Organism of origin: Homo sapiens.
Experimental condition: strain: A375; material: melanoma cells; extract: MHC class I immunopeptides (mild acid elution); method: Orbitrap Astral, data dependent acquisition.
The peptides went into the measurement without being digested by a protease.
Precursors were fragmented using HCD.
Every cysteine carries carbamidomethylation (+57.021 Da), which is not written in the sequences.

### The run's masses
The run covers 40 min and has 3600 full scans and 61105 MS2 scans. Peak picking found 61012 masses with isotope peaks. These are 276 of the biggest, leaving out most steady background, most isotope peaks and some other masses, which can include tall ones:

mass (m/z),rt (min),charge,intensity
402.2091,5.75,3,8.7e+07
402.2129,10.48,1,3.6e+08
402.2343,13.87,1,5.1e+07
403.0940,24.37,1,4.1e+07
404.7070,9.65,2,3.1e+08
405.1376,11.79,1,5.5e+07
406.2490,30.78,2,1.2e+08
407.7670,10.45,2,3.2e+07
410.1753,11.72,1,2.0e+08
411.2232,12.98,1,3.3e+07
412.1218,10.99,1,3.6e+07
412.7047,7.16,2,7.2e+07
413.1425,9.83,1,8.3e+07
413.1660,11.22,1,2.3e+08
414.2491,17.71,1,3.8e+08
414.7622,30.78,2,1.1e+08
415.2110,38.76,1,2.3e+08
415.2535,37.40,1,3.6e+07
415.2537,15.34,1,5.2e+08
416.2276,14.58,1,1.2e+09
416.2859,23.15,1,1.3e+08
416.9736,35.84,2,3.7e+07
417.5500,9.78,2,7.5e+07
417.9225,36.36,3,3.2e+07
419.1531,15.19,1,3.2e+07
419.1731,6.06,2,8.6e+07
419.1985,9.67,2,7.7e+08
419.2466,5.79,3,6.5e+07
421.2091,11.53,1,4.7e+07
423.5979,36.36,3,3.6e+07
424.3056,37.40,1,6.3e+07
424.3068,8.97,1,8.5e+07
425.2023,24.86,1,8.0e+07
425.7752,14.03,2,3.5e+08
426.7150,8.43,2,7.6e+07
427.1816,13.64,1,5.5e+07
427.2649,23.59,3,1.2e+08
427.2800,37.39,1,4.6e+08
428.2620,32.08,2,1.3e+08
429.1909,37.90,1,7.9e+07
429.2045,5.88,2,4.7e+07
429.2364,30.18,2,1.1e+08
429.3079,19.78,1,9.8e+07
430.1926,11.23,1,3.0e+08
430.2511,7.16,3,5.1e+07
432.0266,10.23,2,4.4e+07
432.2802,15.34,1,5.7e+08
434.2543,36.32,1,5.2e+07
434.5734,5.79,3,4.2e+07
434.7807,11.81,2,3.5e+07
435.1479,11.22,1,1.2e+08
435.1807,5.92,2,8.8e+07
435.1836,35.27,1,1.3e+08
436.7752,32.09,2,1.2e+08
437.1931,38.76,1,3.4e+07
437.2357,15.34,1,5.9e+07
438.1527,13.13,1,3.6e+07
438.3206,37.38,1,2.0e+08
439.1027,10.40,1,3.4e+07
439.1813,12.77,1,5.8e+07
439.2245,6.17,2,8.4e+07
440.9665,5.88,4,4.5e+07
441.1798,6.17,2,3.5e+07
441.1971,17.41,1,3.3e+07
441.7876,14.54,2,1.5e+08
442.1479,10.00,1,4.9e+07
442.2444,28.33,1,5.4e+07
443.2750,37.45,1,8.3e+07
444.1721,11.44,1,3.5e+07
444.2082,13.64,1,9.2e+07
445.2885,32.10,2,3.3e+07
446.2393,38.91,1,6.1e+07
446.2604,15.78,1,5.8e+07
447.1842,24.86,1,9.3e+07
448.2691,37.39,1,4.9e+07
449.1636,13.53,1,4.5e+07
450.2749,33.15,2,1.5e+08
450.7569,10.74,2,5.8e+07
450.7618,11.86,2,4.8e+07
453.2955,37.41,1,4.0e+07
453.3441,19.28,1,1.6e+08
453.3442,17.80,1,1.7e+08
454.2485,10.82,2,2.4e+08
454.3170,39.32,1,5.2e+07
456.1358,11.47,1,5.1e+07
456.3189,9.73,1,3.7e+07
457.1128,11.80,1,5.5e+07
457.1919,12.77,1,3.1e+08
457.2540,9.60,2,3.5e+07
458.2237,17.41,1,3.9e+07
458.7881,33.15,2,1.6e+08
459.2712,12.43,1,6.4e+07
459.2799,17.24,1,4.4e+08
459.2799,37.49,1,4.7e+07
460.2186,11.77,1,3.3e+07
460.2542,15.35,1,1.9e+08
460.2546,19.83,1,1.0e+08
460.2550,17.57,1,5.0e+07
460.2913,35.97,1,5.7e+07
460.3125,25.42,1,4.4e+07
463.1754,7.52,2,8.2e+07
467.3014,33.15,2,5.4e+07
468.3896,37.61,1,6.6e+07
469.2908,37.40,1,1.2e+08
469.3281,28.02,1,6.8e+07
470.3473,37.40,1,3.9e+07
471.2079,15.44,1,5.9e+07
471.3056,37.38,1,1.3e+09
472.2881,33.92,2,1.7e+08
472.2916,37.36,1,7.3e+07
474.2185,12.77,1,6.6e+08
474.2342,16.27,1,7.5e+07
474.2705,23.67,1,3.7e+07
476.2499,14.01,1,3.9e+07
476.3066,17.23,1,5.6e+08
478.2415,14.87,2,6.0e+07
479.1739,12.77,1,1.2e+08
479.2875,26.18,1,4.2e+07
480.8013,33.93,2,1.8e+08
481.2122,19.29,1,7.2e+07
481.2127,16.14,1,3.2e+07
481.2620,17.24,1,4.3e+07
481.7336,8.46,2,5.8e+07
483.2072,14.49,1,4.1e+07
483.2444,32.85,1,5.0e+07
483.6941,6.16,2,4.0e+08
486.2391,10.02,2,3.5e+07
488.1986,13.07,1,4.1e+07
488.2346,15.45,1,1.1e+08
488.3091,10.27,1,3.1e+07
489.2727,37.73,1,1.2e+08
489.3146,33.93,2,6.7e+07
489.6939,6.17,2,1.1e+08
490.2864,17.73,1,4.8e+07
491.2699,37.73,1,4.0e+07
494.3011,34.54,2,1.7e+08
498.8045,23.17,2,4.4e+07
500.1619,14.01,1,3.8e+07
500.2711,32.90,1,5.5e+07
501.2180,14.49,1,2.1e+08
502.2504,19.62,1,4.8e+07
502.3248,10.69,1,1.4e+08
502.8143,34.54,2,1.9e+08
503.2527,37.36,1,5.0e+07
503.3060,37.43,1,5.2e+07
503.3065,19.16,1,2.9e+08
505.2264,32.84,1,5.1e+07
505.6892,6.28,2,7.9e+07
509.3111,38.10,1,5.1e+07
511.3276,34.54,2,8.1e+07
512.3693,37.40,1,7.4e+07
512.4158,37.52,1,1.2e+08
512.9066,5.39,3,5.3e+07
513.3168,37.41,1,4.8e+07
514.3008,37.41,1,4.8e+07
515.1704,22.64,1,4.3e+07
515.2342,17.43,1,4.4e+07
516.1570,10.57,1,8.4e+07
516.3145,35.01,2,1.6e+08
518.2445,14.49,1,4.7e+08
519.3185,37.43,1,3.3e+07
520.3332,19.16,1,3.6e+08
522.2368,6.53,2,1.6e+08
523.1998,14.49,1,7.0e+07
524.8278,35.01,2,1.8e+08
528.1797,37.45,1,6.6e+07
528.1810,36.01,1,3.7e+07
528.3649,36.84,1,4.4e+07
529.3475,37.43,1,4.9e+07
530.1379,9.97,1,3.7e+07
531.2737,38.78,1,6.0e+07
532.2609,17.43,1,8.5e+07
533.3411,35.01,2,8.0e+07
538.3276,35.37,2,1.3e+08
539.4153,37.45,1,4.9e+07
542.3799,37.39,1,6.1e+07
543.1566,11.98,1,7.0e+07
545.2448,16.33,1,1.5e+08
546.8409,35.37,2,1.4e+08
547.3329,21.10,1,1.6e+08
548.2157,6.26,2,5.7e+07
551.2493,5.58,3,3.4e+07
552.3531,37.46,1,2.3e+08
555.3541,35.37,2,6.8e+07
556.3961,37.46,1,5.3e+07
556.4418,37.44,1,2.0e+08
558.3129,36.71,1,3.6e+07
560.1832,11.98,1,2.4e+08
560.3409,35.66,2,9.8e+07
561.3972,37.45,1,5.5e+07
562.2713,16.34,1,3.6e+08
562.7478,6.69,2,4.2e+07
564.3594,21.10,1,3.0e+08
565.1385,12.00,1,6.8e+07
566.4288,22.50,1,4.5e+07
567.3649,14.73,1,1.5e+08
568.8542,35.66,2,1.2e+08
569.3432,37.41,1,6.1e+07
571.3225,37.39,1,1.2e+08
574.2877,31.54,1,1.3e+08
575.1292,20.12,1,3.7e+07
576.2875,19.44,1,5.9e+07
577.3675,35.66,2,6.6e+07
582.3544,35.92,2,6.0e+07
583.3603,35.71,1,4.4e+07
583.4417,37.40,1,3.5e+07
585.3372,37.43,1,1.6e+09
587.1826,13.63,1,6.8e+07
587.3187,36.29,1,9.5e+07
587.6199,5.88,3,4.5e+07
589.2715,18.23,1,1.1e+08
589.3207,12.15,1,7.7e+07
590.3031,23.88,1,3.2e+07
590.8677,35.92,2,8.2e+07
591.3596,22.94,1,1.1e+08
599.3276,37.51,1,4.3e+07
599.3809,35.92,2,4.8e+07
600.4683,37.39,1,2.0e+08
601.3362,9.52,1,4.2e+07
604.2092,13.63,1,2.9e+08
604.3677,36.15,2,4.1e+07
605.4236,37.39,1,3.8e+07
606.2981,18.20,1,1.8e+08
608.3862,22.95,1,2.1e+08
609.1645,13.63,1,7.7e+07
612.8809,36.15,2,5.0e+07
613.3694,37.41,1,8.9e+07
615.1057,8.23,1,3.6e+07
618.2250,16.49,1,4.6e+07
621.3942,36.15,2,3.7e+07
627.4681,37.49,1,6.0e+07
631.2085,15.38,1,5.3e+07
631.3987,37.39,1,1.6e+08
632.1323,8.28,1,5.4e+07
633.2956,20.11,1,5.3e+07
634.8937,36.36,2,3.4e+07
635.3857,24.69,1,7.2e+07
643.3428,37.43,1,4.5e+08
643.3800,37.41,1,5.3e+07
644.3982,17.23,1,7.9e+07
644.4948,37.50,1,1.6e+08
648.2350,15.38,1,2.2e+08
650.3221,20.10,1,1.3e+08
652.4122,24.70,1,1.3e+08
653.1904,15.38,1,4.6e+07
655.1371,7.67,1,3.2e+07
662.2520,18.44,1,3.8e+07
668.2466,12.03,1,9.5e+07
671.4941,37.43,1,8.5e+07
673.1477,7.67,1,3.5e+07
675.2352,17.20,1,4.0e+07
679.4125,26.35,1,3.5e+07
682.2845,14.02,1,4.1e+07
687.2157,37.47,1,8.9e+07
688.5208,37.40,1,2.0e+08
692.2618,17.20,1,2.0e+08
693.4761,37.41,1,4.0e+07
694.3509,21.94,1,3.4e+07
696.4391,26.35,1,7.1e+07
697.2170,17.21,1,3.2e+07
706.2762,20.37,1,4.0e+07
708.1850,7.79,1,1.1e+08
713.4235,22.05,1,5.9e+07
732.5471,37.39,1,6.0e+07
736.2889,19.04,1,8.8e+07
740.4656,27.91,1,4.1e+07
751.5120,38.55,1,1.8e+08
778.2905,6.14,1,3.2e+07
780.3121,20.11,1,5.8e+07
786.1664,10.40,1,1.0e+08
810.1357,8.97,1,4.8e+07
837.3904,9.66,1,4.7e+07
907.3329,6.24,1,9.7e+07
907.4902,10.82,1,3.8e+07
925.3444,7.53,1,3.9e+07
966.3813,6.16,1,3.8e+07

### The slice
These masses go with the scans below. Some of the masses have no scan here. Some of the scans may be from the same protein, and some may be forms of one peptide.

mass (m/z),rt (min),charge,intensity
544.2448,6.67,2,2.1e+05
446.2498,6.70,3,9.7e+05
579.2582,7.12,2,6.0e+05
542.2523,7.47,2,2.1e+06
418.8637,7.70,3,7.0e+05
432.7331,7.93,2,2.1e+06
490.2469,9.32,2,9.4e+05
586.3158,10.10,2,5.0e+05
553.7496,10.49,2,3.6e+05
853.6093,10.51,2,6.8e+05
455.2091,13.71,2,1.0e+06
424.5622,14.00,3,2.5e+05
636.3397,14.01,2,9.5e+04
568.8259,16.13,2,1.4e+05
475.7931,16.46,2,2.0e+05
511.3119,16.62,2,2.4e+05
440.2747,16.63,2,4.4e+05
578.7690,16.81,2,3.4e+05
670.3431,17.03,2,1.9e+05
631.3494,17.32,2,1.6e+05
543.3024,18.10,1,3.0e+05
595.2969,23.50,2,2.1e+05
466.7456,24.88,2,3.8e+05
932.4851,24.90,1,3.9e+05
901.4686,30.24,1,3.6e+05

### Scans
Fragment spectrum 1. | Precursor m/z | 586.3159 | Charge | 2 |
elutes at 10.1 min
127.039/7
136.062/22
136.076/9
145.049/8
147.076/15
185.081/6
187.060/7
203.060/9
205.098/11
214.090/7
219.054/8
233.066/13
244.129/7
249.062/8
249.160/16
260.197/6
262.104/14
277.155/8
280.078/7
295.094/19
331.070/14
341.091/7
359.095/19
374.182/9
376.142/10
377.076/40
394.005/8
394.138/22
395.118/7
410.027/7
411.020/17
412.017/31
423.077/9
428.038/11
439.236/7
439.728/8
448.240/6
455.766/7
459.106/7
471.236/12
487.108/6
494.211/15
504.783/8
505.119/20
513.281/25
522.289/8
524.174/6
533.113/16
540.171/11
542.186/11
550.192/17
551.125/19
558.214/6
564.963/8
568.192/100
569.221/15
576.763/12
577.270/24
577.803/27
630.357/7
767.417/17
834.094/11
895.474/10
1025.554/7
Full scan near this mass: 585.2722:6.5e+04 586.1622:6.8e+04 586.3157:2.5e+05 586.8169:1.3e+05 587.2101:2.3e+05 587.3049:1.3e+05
Labelled peaks: 136.076 imm(Y) | 147.076 y1+ | 249.160 a2+ | 262.104 y2+ | 277.155 b2+ | 439.236 y7-H2O++ | 439.728 y7-NH3++ | 448.240 y7++ | 455.766 b7++ | 504.783 y8++ | 513.281 b8++ | 577.803 precursor-NH3++ | 630.357 y5+ | 767.417 y6+ | 895.474 y7+ | 1025.554 b8+
Likeliest peptide: YLQHRVLDQ
Match confidence: very high

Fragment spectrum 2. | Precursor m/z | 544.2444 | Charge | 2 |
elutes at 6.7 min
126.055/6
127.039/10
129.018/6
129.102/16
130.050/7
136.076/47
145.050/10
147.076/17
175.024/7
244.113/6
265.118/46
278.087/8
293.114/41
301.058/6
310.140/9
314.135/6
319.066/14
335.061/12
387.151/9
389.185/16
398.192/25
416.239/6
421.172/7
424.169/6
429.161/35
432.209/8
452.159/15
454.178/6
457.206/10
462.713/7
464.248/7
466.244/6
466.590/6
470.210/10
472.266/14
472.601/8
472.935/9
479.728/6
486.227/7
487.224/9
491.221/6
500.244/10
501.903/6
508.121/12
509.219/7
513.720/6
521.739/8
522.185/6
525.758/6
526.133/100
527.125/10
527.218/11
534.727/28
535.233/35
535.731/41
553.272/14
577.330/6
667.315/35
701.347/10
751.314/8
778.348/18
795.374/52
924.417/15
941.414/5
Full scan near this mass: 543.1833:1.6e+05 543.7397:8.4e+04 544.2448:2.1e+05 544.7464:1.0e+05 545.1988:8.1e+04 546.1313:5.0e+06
Labelled peaks: 130.050 y1-NH3+ | 136.076 imm(Y) | 147.076 y1+ | 265.118 a2+ | 293.114 b2+ | 310.140 y2+ | 389.185 y6-H2O++ | 398.192 y6++ | 421.172 b3+ | 462.713 y7++ | 466.244 y3+ | 535.731 precursor-NH3++ | 553.272 y4+ | 667.315 y5+ | 778.348 b6+ | 795.374 y6+ | 924.417 y7+ | 941.414 b7+
Likeliest peptide: YEQNSRYQ
Match confidence: very high

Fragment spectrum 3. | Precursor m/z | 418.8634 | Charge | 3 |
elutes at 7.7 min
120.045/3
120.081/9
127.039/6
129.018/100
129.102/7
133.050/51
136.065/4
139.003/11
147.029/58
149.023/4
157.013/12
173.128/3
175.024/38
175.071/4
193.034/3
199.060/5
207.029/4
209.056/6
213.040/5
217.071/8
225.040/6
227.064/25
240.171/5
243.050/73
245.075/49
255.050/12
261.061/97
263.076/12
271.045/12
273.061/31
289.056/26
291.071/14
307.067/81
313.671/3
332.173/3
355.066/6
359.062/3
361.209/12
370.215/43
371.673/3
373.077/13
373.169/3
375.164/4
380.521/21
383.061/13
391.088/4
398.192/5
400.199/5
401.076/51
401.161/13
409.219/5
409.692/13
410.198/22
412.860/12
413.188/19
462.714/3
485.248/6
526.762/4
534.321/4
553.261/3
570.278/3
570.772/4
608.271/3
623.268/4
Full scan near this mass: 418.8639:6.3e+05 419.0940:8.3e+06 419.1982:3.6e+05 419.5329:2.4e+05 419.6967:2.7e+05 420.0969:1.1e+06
Labelled peaks: 120.081 imm(F) | 175.071 a2+ | 380.521 y9+++ | 398.192 y6++ | 412.860 precursor-H2O+++ | 413.188 precursor-NH3+++ | 462.714 y7++ | 485.248 y4+ | 526.762 y8++ | 570.278 y9++ | 623.268 b5+
Likeliest peptide: DSKEYFSKHN
Match confidence: high

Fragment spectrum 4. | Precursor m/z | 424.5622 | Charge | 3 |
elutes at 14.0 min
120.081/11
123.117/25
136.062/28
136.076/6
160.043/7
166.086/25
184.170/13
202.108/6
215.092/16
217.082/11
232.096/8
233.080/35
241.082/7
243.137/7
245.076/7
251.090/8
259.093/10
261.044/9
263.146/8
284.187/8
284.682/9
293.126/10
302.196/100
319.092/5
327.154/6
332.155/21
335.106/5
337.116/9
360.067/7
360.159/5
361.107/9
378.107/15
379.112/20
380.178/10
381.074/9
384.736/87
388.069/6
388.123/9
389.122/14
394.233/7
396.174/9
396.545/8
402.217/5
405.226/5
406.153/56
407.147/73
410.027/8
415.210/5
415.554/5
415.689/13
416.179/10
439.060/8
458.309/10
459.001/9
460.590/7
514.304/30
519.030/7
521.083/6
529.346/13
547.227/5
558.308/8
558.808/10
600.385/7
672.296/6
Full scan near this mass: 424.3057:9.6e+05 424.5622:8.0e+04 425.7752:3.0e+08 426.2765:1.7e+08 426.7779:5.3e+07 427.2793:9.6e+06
Labelled peaks: 217.082 a2+ | 245.076 b2+ | 458.309 y4+ | 514.304 y10++ | 529.346 y5+ | 600.385 y6+ | 672.296 b6+
Likeliest peptide: DEAREAAAVRAL
Match confidence: high

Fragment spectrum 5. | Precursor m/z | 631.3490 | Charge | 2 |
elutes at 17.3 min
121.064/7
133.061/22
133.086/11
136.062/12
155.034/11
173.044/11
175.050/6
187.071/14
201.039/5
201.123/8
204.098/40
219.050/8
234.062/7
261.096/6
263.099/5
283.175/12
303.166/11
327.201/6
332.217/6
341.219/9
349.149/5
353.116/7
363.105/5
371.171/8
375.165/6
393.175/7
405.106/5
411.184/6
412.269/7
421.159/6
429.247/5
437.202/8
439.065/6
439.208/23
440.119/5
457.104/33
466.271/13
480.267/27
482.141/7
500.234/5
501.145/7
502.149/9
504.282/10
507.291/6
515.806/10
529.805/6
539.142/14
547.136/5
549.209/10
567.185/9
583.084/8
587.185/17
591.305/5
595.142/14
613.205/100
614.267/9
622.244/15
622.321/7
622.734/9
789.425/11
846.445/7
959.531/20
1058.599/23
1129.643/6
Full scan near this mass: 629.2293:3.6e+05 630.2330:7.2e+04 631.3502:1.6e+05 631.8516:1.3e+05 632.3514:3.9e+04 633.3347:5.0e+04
Labelled peaks: 133.061 y1+ | 187.071 y2-NH3+ | 204.098 y2+ | 303.166 y3+ | 341.219 AGLV internal | 349.149 b3+ | 480.267 b9++ | 529.805 b10++ | 789.425 b7+ | 846.445 b8+ | 959.531 b9+ | 1058.599 b10+ | 1129.643 b11+
Likeliest peptide: YANKQLAGLVAN
Match confidence: very high

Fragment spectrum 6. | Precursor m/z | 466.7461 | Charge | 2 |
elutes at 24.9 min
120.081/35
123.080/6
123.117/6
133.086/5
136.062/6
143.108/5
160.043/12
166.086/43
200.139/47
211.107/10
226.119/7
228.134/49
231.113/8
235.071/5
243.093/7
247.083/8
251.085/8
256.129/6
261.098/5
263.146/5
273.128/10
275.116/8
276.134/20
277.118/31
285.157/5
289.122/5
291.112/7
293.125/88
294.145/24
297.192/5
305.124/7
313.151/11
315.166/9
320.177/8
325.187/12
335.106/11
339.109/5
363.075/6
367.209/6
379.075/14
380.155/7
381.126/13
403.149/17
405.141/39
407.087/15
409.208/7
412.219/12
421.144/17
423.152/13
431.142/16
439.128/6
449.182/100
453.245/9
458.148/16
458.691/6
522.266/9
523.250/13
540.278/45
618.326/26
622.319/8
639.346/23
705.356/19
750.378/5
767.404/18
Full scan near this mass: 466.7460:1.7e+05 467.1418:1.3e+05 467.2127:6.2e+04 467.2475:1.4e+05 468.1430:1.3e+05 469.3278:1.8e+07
Labelled peaks: 120.081 imm(F) | 166.086 y1+ | 200.139 a2+ | 211.107 b2-NH3+ | 226.119 PGA internal | 228.134 b2+ | 276.134 y2-H2O+ | 277.118 y2-NH3+ | 294.145 y2+ | 313.151 SPGA internal | 315.166 b3+ | 325.187 PGAV internal | 412.219 b4+ | 453.245 PGAVQ internal | 522.266 b6-H2O+ | 523.250 b6-NH3+ | 540.278 b6+ | 618.326 y6+ | 622.319 b7-NH3+ | 639.346 b7+ | 705.356 y7+ | 750.378 b8-NH3+ | 767.404 b8+
Likeliest peptide: NISPGAVQF
Match confidence: very high

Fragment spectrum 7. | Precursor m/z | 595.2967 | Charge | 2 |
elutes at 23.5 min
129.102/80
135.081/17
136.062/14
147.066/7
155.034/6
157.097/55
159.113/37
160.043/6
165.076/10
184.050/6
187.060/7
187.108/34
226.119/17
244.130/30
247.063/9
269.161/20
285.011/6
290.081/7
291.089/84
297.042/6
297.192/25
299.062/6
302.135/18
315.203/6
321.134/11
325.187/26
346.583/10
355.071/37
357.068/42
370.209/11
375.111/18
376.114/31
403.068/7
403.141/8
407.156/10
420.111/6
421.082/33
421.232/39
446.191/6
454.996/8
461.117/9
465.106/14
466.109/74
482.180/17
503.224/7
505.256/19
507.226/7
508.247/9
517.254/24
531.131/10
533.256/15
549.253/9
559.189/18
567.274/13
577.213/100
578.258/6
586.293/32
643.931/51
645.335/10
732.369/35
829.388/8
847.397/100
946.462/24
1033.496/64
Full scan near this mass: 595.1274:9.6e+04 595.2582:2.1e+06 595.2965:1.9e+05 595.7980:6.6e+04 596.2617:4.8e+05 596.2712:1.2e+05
Labelled peaks: 129.102 a2+ | 157.097 b2+ | 226.119 b3-H2O+ | 244.130 b3+ | 269.161 y2+ | 302.135 SVD internal | 325.187 b4-H2O+ | 370.209 y3+ | 508.247 y9-H2O++ | 517.254 y9++ | 586.293 precursor-H2O++ | 645.335 y5+ | 732.369 y6+ | 829.388 y7-H2O+ | 847.397 y7+ | 946.462 y8+ | 1033.496 y9+
Likeliest peptide: GVSVDSQFTHL
Match confidence: very high

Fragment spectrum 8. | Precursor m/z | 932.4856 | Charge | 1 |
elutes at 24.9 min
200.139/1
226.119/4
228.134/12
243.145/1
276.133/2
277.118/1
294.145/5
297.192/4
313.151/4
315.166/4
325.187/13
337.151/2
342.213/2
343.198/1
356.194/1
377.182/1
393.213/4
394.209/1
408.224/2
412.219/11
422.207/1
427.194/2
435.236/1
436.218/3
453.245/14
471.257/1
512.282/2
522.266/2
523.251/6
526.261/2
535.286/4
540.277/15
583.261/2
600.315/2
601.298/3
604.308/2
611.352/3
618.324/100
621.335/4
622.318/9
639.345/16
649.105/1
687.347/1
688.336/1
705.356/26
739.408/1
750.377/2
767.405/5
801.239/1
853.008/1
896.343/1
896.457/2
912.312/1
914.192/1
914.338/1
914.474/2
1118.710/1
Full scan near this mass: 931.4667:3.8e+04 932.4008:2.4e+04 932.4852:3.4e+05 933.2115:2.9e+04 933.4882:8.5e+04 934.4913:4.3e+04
Same neutral mass as scan 6, in a different charge state and at about the same time. Shared peaks include scan 6's b3+, b4+, b6+, b7+, b8+, y2+, y6+ and y7+.
Labelled peaks: 200.139 a2+ | 226.119 PGA internal | 228.134 b2+ | 276.133 y2-H2O+ | 294.145 y2+ | 313.151 SPGA internal | 315.166 b3+ | 325.187 PGAV internal | 356.194 GAVQ internal | 393.213 y3+ | 394.209 b4-H2O+ | 412.219 b4+ | 453.245 PGAVQ internal | 512.282 a6+ | 522.266 b6-H2O+ | 523.251 b6-NH3+ | 540.277 b6+ | 601.298 y6-NH3+ | 611.352 a7+ | 618.324 y6+ | 621.335 b7-H2O+ | 622.318 b7-NH3+ | 639.345 b7+ | 687.347 y7-H2O+ | 688.336 y7-NH3+ | 705.356 y7+ | 739.408 a8+ | 750.377 b8-NH3+ | 767.405 b8+ | 914.474 precursor-H2O+
Likeliest peptide: NISPGAVQF
Match confidence: very high

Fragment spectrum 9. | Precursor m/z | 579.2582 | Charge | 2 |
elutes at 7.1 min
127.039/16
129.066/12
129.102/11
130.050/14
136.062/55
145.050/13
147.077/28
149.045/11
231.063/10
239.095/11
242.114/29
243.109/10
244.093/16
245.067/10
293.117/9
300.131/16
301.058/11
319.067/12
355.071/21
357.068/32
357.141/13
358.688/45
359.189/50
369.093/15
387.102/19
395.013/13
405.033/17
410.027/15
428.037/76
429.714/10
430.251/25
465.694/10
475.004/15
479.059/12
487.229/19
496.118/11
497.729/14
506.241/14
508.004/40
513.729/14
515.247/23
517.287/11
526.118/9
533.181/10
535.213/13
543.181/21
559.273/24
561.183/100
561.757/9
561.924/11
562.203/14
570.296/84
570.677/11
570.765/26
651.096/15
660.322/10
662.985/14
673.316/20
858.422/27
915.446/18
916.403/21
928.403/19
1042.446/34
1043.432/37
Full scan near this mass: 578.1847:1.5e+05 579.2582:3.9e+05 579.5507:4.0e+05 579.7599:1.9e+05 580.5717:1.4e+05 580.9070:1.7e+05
Labelled peaks: 242.114 b2+ | 357.141 b3+ | 513.729 y9-H2O++ | 673.316 y6+ | 916.403 y8+ | 928.403 b8+ | 1042.446 b9+ | 1043.432 b9+ isotope
Likeliest peptide: [+42.0106]-AQDQGEKENP
Match confidence: high

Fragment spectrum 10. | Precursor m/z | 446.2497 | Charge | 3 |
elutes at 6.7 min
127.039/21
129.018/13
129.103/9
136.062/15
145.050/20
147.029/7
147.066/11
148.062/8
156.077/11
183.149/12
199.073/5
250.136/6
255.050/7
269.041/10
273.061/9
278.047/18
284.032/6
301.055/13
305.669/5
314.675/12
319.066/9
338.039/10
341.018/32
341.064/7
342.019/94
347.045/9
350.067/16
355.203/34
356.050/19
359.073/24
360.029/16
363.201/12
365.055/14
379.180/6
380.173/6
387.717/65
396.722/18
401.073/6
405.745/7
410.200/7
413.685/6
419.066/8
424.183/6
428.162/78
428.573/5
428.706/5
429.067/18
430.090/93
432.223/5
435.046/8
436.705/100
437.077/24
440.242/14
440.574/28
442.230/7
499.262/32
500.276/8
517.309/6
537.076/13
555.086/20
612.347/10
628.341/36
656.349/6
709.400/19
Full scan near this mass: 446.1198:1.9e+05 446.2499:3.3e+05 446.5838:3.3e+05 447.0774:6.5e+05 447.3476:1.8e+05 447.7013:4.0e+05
Labelled peaks: 156.077 y1+ | 250.136 y4++ | 305.669 b5-H2O++ | 314.675 b5++ | 355.203 y6++ | 363.201 b6++ | 440.242 precursor-H2O+++ | 440.574 precursor-NH3+++ | 499.262 y4+ | 612.347 y5+ | 628.341 b5+ | 709.400 y6+
Likeliest peptide: IRETQPISKQH
Match confidence: very high

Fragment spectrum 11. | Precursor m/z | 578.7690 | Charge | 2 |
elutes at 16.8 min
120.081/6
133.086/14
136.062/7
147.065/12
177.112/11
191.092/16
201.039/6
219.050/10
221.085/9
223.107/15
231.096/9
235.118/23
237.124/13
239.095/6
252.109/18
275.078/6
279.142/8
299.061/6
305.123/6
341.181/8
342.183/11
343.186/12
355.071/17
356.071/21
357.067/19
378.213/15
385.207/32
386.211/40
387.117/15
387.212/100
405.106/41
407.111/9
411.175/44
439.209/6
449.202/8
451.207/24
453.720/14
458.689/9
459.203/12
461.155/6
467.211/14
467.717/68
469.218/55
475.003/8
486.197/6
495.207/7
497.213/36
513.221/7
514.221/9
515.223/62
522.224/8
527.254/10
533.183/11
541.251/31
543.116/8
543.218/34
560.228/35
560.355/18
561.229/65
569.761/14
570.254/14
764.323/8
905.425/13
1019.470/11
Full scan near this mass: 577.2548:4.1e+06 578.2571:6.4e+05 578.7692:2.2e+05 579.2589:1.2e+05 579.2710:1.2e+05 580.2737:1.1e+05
Labelled peaks: 120.081 imm(F) | 223.107 y2+ | 252.109 b2+ | 411.175 b8++ | 459.203 b9-NH3++ | 467.717 b9++ | 495.207 b5-H2O+ | 513.221 b5+ | 541.251 b10++ | 569.761 precursor-H2O++ | 570.254 precursor-NH3++ | 764.323 b7+ | 905.425 y9+ | 1019.470 y10+
Likeliest peptide: HNFGGNHGLFG
Match confidence: very high

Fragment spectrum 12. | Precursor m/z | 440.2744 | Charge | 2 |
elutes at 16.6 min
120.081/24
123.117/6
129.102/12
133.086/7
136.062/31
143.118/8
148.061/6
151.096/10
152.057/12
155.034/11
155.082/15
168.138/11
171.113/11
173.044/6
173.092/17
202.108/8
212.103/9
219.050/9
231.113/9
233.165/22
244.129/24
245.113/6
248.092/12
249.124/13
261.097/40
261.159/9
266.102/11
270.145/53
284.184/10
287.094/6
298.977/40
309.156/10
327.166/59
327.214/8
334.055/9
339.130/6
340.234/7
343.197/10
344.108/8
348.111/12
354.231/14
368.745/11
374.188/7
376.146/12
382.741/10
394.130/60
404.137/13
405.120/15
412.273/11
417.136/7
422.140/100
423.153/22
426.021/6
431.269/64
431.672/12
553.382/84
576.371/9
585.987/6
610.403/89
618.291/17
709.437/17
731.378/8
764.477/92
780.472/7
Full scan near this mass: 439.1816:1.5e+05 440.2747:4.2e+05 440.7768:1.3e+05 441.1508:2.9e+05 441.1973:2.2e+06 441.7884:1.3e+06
Labelled peaks: 143.118 a2+ | 155.082 y2-H2O+ | 171.113 b2+ | 173.092 y2+ | 212.103 GPG internal | 270.145 y3+ | 309.156 y4-H2O+ | 327.166 y4+ | 327.214 b3+ | 354.231 b7++ | 382.741 b8++ | 431.269 precursor-H2O++ | 553.382 b5+ | 610.403 b6+ | 709.437 y7+ | 764.477 b8+ | 780.472 y8+
Likeliest peptide: VARLLGPGP
Match confidence: very high

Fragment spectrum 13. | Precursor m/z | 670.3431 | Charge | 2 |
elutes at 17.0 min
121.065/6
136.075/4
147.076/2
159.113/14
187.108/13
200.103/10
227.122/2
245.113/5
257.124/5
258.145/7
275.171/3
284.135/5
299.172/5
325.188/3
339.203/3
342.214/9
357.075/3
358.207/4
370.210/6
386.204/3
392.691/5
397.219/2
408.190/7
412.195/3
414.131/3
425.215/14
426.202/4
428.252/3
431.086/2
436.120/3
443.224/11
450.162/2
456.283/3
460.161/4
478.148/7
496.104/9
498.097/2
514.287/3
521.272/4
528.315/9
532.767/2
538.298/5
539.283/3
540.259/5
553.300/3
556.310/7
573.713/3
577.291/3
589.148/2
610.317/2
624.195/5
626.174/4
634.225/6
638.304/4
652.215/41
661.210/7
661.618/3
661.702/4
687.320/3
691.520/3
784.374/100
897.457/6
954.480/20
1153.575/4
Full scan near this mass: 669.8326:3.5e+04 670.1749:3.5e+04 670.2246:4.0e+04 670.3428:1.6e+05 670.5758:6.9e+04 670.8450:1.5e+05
Labelled peaks: 147.076 y1+ | 159.113 a2+ | 187.108 b2+ | 200.103 AQ internal | 257.124 QQ internal | 258.145 b3+ | 284.135 y2+ | 299.172 VAQ internal | 358.207 a4+ | 370.210 AQGI internal | 386.204 b4+ | 392.691 y6++ | 412.195 y3+ | 425.215 b5-H2O+ | 426.202 b5-NH3+ | 443.224 b5+ | 528.315 a6+ | 538.298 b6-H2O+ | 539.283 b6-NH3+ | 556.310 b6+ | 577.291 y10++ | 638.304 PFQQH internal | 687.320 y5+ | 784.374 y6+ | 897.457 y7+ | 954.480 y8+ | 1153.575 y10+
Likeliest peptide: SVAQGIPFQQHQ
Match confidence: very high

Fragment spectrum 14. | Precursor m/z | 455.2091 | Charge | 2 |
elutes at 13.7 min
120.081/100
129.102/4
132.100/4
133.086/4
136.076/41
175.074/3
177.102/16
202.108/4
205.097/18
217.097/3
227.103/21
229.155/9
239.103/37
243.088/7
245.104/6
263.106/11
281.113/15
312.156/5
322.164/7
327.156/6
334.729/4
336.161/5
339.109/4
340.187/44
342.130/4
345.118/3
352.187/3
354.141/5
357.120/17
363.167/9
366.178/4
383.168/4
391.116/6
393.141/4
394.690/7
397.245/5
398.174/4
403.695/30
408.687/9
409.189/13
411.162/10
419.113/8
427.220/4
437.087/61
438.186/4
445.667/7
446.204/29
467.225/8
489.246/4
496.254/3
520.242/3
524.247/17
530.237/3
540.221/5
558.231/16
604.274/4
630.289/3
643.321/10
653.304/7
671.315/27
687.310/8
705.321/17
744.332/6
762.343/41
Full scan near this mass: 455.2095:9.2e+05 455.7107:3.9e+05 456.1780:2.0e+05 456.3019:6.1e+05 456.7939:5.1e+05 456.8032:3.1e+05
Labelled peaks: 120.081 imm(F) | 136.076 imm(Y) | 177.102 a2+ | 205.097 b2+ | 239.103 y2+ | 327.156 b6-H2O++ | 336.161 b6++ | 352.187 y3+ | 354.141 TDH internal | 366.178 DHI internal | 408.687 b7-H2O++ | 411.162 GTDH internal | 446.204 precursor-H2O++ | 467.225 TDHI internal | 489.246 y4+ | 530.237 a5+ | 540.221 b5-H2O+ | 558.231 b5+ | 604.274 y5+ | 643.321 a6+ | 653.304 b6-H2O+ | 671.315 b6+ | 687.310 y6-H2O+ | 705.321 y6+ | 744.332 y7-H2O+ | 762.343 y7+
Likeliest peptide: FGTDHIYG
Match confidence: very high

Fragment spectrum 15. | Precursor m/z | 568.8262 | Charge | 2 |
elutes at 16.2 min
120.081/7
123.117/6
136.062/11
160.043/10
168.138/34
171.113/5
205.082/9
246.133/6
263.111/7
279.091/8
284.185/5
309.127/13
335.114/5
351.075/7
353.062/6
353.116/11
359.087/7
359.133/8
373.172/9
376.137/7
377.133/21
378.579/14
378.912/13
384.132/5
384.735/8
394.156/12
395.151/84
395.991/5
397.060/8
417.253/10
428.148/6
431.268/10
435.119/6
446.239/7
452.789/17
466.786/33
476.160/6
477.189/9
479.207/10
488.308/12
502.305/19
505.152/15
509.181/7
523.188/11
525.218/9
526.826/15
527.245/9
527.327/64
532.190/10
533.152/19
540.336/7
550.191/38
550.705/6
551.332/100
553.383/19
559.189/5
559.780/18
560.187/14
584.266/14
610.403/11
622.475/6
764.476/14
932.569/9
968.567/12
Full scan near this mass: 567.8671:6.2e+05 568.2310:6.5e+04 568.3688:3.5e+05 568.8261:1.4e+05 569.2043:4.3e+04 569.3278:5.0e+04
Against scan 12, the neutral mass is about 257.10 Da heavier. Recurring here: that scan's b2+, b5+, b6+ and b8+. Moved by the same mass: that scan's y3+ to 527.245 (y6+ here), y4+ to 584.266 (y7+ here).
Labelled peaks: 171.113 b2+ | 205.082 y2+ | 373.172 y4+ | 431.268 b9++ | 466.786 b10++ | 502.305 b11++ | 527.245 y6+ | 553.383 b5+ | 584.266 y7+ | 610.403 b6+ | 764.476 b8+ | 932.569 b10+
Likeliest peptide: VARLLGPGPAAD
Match confidence: very high

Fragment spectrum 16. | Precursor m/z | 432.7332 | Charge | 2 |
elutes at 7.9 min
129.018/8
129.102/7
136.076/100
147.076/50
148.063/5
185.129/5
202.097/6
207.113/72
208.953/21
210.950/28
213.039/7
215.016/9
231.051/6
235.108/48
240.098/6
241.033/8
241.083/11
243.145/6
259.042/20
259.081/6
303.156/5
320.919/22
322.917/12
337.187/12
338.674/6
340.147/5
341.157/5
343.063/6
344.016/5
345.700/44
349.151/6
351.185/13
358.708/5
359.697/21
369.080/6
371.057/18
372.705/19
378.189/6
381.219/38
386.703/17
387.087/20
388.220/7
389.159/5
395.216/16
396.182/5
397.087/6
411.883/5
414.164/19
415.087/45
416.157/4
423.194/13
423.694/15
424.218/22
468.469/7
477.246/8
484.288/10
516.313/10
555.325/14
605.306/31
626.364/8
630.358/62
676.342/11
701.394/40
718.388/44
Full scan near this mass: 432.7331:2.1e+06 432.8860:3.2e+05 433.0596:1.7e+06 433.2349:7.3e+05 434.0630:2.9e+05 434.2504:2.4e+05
Labelled peaks: 136.076 imm(Y) | 147.076 y2+ | 185.129 LA internal | 207.113 a2+ | 235.108 b2+ | 243.145 NK internal | 303.156 b5++ | 349.151 b3+ | 351.185 b6-NH3++ | 359.697 b6++ | 386.703 b7-NH3++ | 388.220 y4+ | 395.216 b7++ | 424.218 precursor-NH3++ | 477.246 b4+ | 484.288 NKQL internal | 516.313 y5+ | 605.306 b5+ | 630.358 y6+ | 701.394 y7+ | 718.388 b6+
Likeliest peptide: YANKQLAG
Match confidence: very high

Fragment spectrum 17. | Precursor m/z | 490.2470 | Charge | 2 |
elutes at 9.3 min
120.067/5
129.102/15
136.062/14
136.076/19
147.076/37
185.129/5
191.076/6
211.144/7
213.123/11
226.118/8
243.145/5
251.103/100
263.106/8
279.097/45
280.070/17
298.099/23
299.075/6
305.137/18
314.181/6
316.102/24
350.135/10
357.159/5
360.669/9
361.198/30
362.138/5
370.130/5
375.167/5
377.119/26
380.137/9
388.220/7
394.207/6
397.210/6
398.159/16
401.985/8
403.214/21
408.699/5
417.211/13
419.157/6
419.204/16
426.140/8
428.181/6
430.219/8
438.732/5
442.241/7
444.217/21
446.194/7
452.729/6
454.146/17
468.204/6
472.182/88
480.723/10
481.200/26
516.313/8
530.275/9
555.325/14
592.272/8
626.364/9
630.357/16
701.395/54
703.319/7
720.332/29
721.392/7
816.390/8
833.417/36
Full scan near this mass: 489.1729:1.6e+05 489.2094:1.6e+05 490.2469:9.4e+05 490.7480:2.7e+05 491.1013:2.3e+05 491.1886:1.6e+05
Relative to scan 16, the neutral mass is about 115.03 Da heavier. The peaks in common include that scan's y2+, y4+, y5+, y6+ and y7+. Moved by the same mass, divided by the ion's charge: that scan's b2+ to 350.135 (b3+ here), b4+ to 592.272 (b5+ here), b5+ to 720.332 (b6+ here), b5++ to 360.669 (b6++ here), b6+ to 833.417 (b7+ here).
Labelled peaks: 136.076 imm(Y) | 147.076 y2+ | 185.129 LA internal | 243.145 NK internal | 251.103 a2+ | 279.097 b2+ | 314.181 ANK internal | 350.135 b3+ | 360.669 b6++ | 388.220 y4+ | 408.699 b7-NH3++ | 417.211 b7++ | 442.241 ANKQ internal | 444.217 b8-NH3++ | 452.729 b8++ | 516.313 y5+ | 592.272 b5+ | 630.357 y6+ | 701.395 y7+ | 720.332 b6+ | 816.390 b7-NH3+ | 833.417 b7+
Likeliest peptide: DYANKQLAG
Match confidence: very high

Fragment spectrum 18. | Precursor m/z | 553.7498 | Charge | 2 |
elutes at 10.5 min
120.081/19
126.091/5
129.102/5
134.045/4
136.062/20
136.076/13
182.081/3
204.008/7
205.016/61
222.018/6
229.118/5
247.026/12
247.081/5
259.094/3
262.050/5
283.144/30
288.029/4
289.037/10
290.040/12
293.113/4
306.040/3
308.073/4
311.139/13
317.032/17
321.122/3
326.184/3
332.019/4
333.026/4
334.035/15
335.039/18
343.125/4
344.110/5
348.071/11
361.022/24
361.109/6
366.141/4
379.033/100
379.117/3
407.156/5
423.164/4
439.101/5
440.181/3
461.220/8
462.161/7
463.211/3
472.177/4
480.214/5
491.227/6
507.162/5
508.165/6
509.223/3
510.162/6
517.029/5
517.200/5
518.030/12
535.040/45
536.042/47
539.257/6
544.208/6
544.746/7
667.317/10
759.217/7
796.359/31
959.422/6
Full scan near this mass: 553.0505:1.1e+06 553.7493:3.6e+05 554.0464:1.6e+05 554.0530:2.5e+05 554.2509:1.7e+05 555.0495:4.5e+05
Labelled peaks: 120.081 imm(F) | 136.076 imm(Y) | 182.081 y1+ | 283.144 a2+ | 311.139 b2+ | 440.181 b3+ | 463.211 b7++ | 480.214 y7++ | 539.257 y4+ | 544.746 precursor-H2O++ | 667.317 y5+ | 796.359 y6+ | 959.422 y7+
Likeliest peptide: FYEQNSRY
Match confidence: very high

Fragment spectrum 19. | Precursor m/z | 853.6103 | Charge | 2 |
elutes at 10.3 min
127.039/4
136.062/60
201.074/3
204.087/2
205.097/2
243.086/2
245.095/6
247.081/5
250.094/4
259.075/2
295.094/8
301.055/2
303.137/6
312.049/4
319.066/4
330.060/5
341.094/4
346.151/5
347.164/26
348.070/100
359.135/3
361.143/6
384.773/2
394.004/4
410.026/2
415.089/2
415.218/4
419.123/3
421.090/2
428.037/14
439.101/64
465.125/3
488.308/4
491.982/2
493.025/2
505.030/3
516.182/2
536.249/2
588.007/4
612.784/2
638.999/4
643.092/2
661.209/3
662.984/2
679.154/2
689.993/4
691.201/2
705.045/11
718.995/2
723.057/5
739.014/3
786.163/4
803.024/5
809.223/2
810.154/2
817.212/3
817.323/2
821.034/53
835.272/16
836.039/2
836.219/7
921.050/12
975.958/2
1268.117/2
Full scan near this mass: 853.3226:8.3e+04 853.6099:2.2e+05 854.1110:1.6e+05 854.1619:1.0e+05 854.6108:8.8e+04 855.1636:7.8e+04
Labelled peaks: no ion series assigned
Likeliest peptide: no reliable match

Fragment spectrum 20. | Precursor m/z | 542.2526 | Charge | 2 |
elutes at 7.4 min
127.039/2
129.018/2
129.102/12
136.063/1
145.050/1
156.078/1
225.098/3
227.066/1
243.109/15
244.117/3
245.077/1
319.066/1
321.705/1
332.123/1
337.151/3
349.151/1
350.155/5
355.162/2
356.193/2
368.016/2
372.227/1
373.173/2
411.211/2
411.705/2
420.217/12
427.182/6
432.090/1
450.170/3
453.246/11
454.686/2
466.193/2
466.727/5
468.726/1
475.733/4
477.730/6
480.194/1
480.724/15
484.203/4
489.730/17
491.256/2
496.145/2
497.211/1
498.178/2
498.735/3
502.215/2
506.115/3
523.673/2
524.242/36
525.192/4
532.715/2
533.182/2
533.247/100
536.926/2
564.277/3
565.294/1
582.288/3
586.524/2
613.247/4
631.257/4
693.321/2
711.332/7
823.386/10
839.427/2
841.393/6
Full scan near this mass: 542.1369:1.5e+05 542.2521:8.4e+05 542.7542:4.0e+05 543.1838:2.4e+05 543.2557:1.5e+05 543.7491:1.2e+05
Labelled peaks: 225.098 y2-H2O+ | 227.066 b2-H2O+ | 243.109 y2+ | 244.117 y2+ isotope | 245.077 b2+ | 355.162 b3-H2O+ | 356.193 y3+ | 373.173 b3+ | 411.211 y7-H2O++ | 411.705 y7-NH3++ | 420.217 y7++ | 453.246 y4+ | 468.726 y8-H2O++ | 477.730 y8++ | 480.724 b8-H2O++ | 484.203 b4-H2O+ | 489.730 b8++ | 502.215 b4+ | 533.247 precursor-H2O++ | 564.277 y5-H2O+ | 582.288 y5+ | 613.247 b5-H2O+ | 631.257 b5+ | 693.321 y6-H2O+ | 711.332 y6+ | 823.386 b7-H2O+ | 839.427 y7+ | 841.393 b7+
Likeliest peptide: EDKEEPLHS
Match confidence: very high

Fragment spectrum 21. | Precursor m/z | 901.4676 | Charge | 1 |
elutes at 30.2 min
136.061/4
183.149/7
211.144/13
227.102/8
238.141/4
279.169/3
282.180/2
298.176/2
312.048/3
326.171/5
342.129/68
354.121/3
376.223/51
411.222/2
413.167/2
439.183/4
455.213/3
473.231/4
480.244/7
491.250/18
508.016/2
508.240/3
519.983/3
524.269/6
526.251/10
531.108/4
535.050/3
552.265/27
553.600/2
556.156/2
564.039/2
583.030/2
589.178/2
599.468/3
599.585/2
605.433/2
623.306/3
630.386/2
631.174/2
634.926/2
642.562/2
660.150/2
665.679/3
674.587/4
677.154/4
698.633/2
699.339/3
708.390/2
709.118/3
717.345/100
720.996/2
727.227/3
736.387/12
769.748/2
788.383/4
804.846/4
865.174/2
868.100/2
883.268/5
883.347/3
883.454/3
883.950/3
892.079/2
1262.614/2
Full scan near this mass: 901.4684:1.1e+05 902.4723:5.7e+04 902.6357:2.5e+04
Labelled peaks: 183.149 PI-CO internal | 211.144 PI internal | 227.102 PE internal | 279.169 y2+ | 282.180 b3+ | 326.171 DPI internal | 342.129 PED internal | 376.223 y3+ | 411.222 b4+ | 413.167 APED internal | 439.183 PEDP internal | 455.213 EDPI internal | 491.250 y4+ | 508.240 b5-H2O+ | 526.251 b5+ | 552.265 PEDPI internal | 623.306 b6+ | 699.339 y6-H2O+ | 708.390 a7+ | 717.345 y6+ | 736.387 b7+ | 788.383 y7+ | 883.454 precursor-H2O+
Likeliest peptide: LAPEDPIF
Match confidence: very high

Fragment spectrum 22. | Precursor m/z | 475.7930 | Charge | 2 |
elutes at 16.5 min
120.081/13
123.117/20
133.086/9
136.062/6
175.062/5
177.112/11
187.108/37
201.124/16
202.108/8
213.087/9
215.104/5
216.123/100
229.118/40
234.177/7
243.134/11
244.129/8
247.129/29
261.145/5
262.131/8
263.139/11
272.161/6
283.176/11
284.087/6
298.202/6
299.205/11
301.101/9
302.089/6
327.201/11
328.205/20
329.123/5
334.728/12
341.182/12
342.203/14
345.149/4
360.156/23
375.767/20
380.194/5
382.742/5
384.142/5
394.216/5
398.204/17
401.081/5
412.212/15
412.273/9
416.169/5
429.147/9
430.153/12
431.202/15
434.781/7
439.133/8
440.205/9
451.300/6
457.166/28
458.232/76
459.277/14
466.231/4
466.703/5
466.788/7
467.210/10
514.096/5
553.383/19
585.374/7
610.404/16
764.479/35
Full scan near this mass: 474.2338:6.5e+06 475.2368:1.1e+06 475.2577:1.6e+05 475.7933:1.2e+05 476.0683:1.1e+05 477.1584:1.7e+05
Compared with scan 12, the neutral mass is about 71.04 Da heavier. The peaks in common include that scan's b5+, b6+, b8+ and b8++. Moved by the same mass: scan 12's y2+ to 244.129 (y3+ here), y3+ to 341.182 (y4+ here), y4+ to 398.204 (y5+ here).
Labelled peaks: 187.108 y2+ | 244.129 y3+ | 341.182 y4+ | 382.742 b8++ | 398.204 y5+ | 466.788 precursor-H2O++ | 553.383 b5+ | 610.404 b6+ | 764.479 b8+
Likeliest peptide: VARLLGPGPA
Match confidence: very high

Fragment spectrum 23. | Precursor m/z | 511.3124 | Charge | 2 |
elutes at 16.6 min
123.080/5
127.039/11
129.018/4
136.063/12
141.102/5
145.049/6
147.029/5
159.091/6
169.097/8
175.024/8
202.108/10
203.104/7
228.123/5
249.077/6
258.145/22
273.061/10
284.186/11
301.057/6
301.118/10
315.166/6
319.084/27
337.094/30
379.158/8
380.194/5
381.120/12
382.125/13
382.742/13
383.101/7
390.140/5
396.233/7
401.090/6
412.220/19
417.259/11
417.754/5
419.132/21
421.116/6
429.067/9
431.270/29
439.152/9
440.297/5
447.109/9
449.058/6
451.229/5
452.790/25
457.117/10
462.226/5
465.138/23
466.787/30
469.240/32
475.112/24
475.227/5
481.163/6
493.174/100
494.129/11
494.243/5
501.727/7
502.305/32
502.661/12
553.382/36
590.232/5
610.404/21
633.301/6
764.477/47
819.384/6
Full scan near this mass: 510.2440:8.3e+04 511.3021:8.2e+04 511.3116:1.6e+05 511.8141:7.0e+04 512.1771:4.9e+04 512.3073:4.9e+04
Relative to scan 22, this peptide measures about 71.04 Da heavier. Recurring here: that scan's b5+, b6+, b8+ and b8++. Shifted by that mass: that scan's y2+ to 258.145 (y3+ here), y3+ to 315.166 (y4+ here), y4+ to 412.220 (y5+ here), y5+ to 469.240 (y6+ here).
Labelled peaks: 258.145 y3+ | 315.166 y4+ | 382.742 b8++ | 412.220 y5+ | 431.270 b9++ | 440.297 b4+ | 466.787 b10++ | 469.240 y6+ | 502.305 precursor-H2O++ | 553.382 b5+ | 610.404 b6+ | 764.477 b8+
Likeliest peptide: VARLLGPGPAA
Match confidence: very high

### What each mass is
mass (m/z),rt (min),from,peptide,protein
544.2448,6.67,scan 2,YEQNSRYQ,NAGLU
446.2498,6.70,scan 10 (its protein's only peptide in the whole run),IRETQPISKQH,XPNPEP1 (rests on one peptide)
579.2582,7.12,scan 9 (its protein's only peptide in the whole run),[+42.0106]-AQDQGEKENP,RPL11 (rests on one peptide)
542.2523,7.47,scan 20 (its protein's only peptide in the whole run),EDKEEPLHS,TRAP1 (rests on one peptide)
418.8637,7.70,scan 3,DSKEYFSKHN,PRDX2
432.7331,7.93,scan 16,YANKQLAG,NAGLU
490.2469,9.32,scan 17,DYANKQLAG,NAGLU
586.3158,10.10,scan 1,YLQHRVLDQ,NAGLU
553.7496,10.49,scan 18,FYEQNSRY,NAGLU
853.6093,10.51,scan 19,unlabelled,-
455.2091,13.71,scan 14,FGTDHIYG,NAGLU
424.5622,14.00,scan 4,DEAREAAAVRAL,NAGLU
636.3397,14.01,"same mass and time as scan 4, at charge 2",DEAREAAAVRAL,NAGLU
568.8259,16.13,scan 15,VARLLGPGPAAD,NAGLU
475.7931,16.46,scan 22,VARLLGPGPA,NAGLU
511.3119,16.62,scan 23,VARLLGPGPAA,NAGLU
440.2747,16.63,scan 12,VARLLGPGP,NAGLU
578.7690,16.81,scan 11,HNFGGNHGLFG,NAGLU
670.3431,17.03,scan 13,SVAQGIPFQQHQ,NAGLU
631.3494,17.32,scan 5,YANKQLAGLVAN,NAGLU
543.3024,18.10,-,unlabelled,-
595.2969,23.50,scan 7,GVSVDSQFTHL,PRDX2
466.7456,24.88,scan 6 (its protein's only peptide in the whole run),NISPGAVQF,NUDCD3 (rests on one peptide)
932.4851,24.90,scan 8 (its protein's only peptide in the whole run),NISPGAVQF,NUDCD3 (rests on one peptide)
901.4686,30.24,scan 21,LAPEDPIF,NAGLU

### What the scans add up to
- Scans 1, 2, 4, 5, 11, 12, 13, 14, 15, 16, 17, 18, 21, 22 and 23: 15 peptides of Alpha-N-acetylglucosaminidase (NAGLU, P54802). These scans cover residues 24-47, 224-232, 281-288, 303-310, 408-418, 637-645, 657-669 and 685-696 of its 743 residues.
- Scans 3 and 7: 2 peptides of Peroxiredoxin-2 (PRDX2, P32119). These scans cover residues 74-84 and 189-198 of its 198 residues.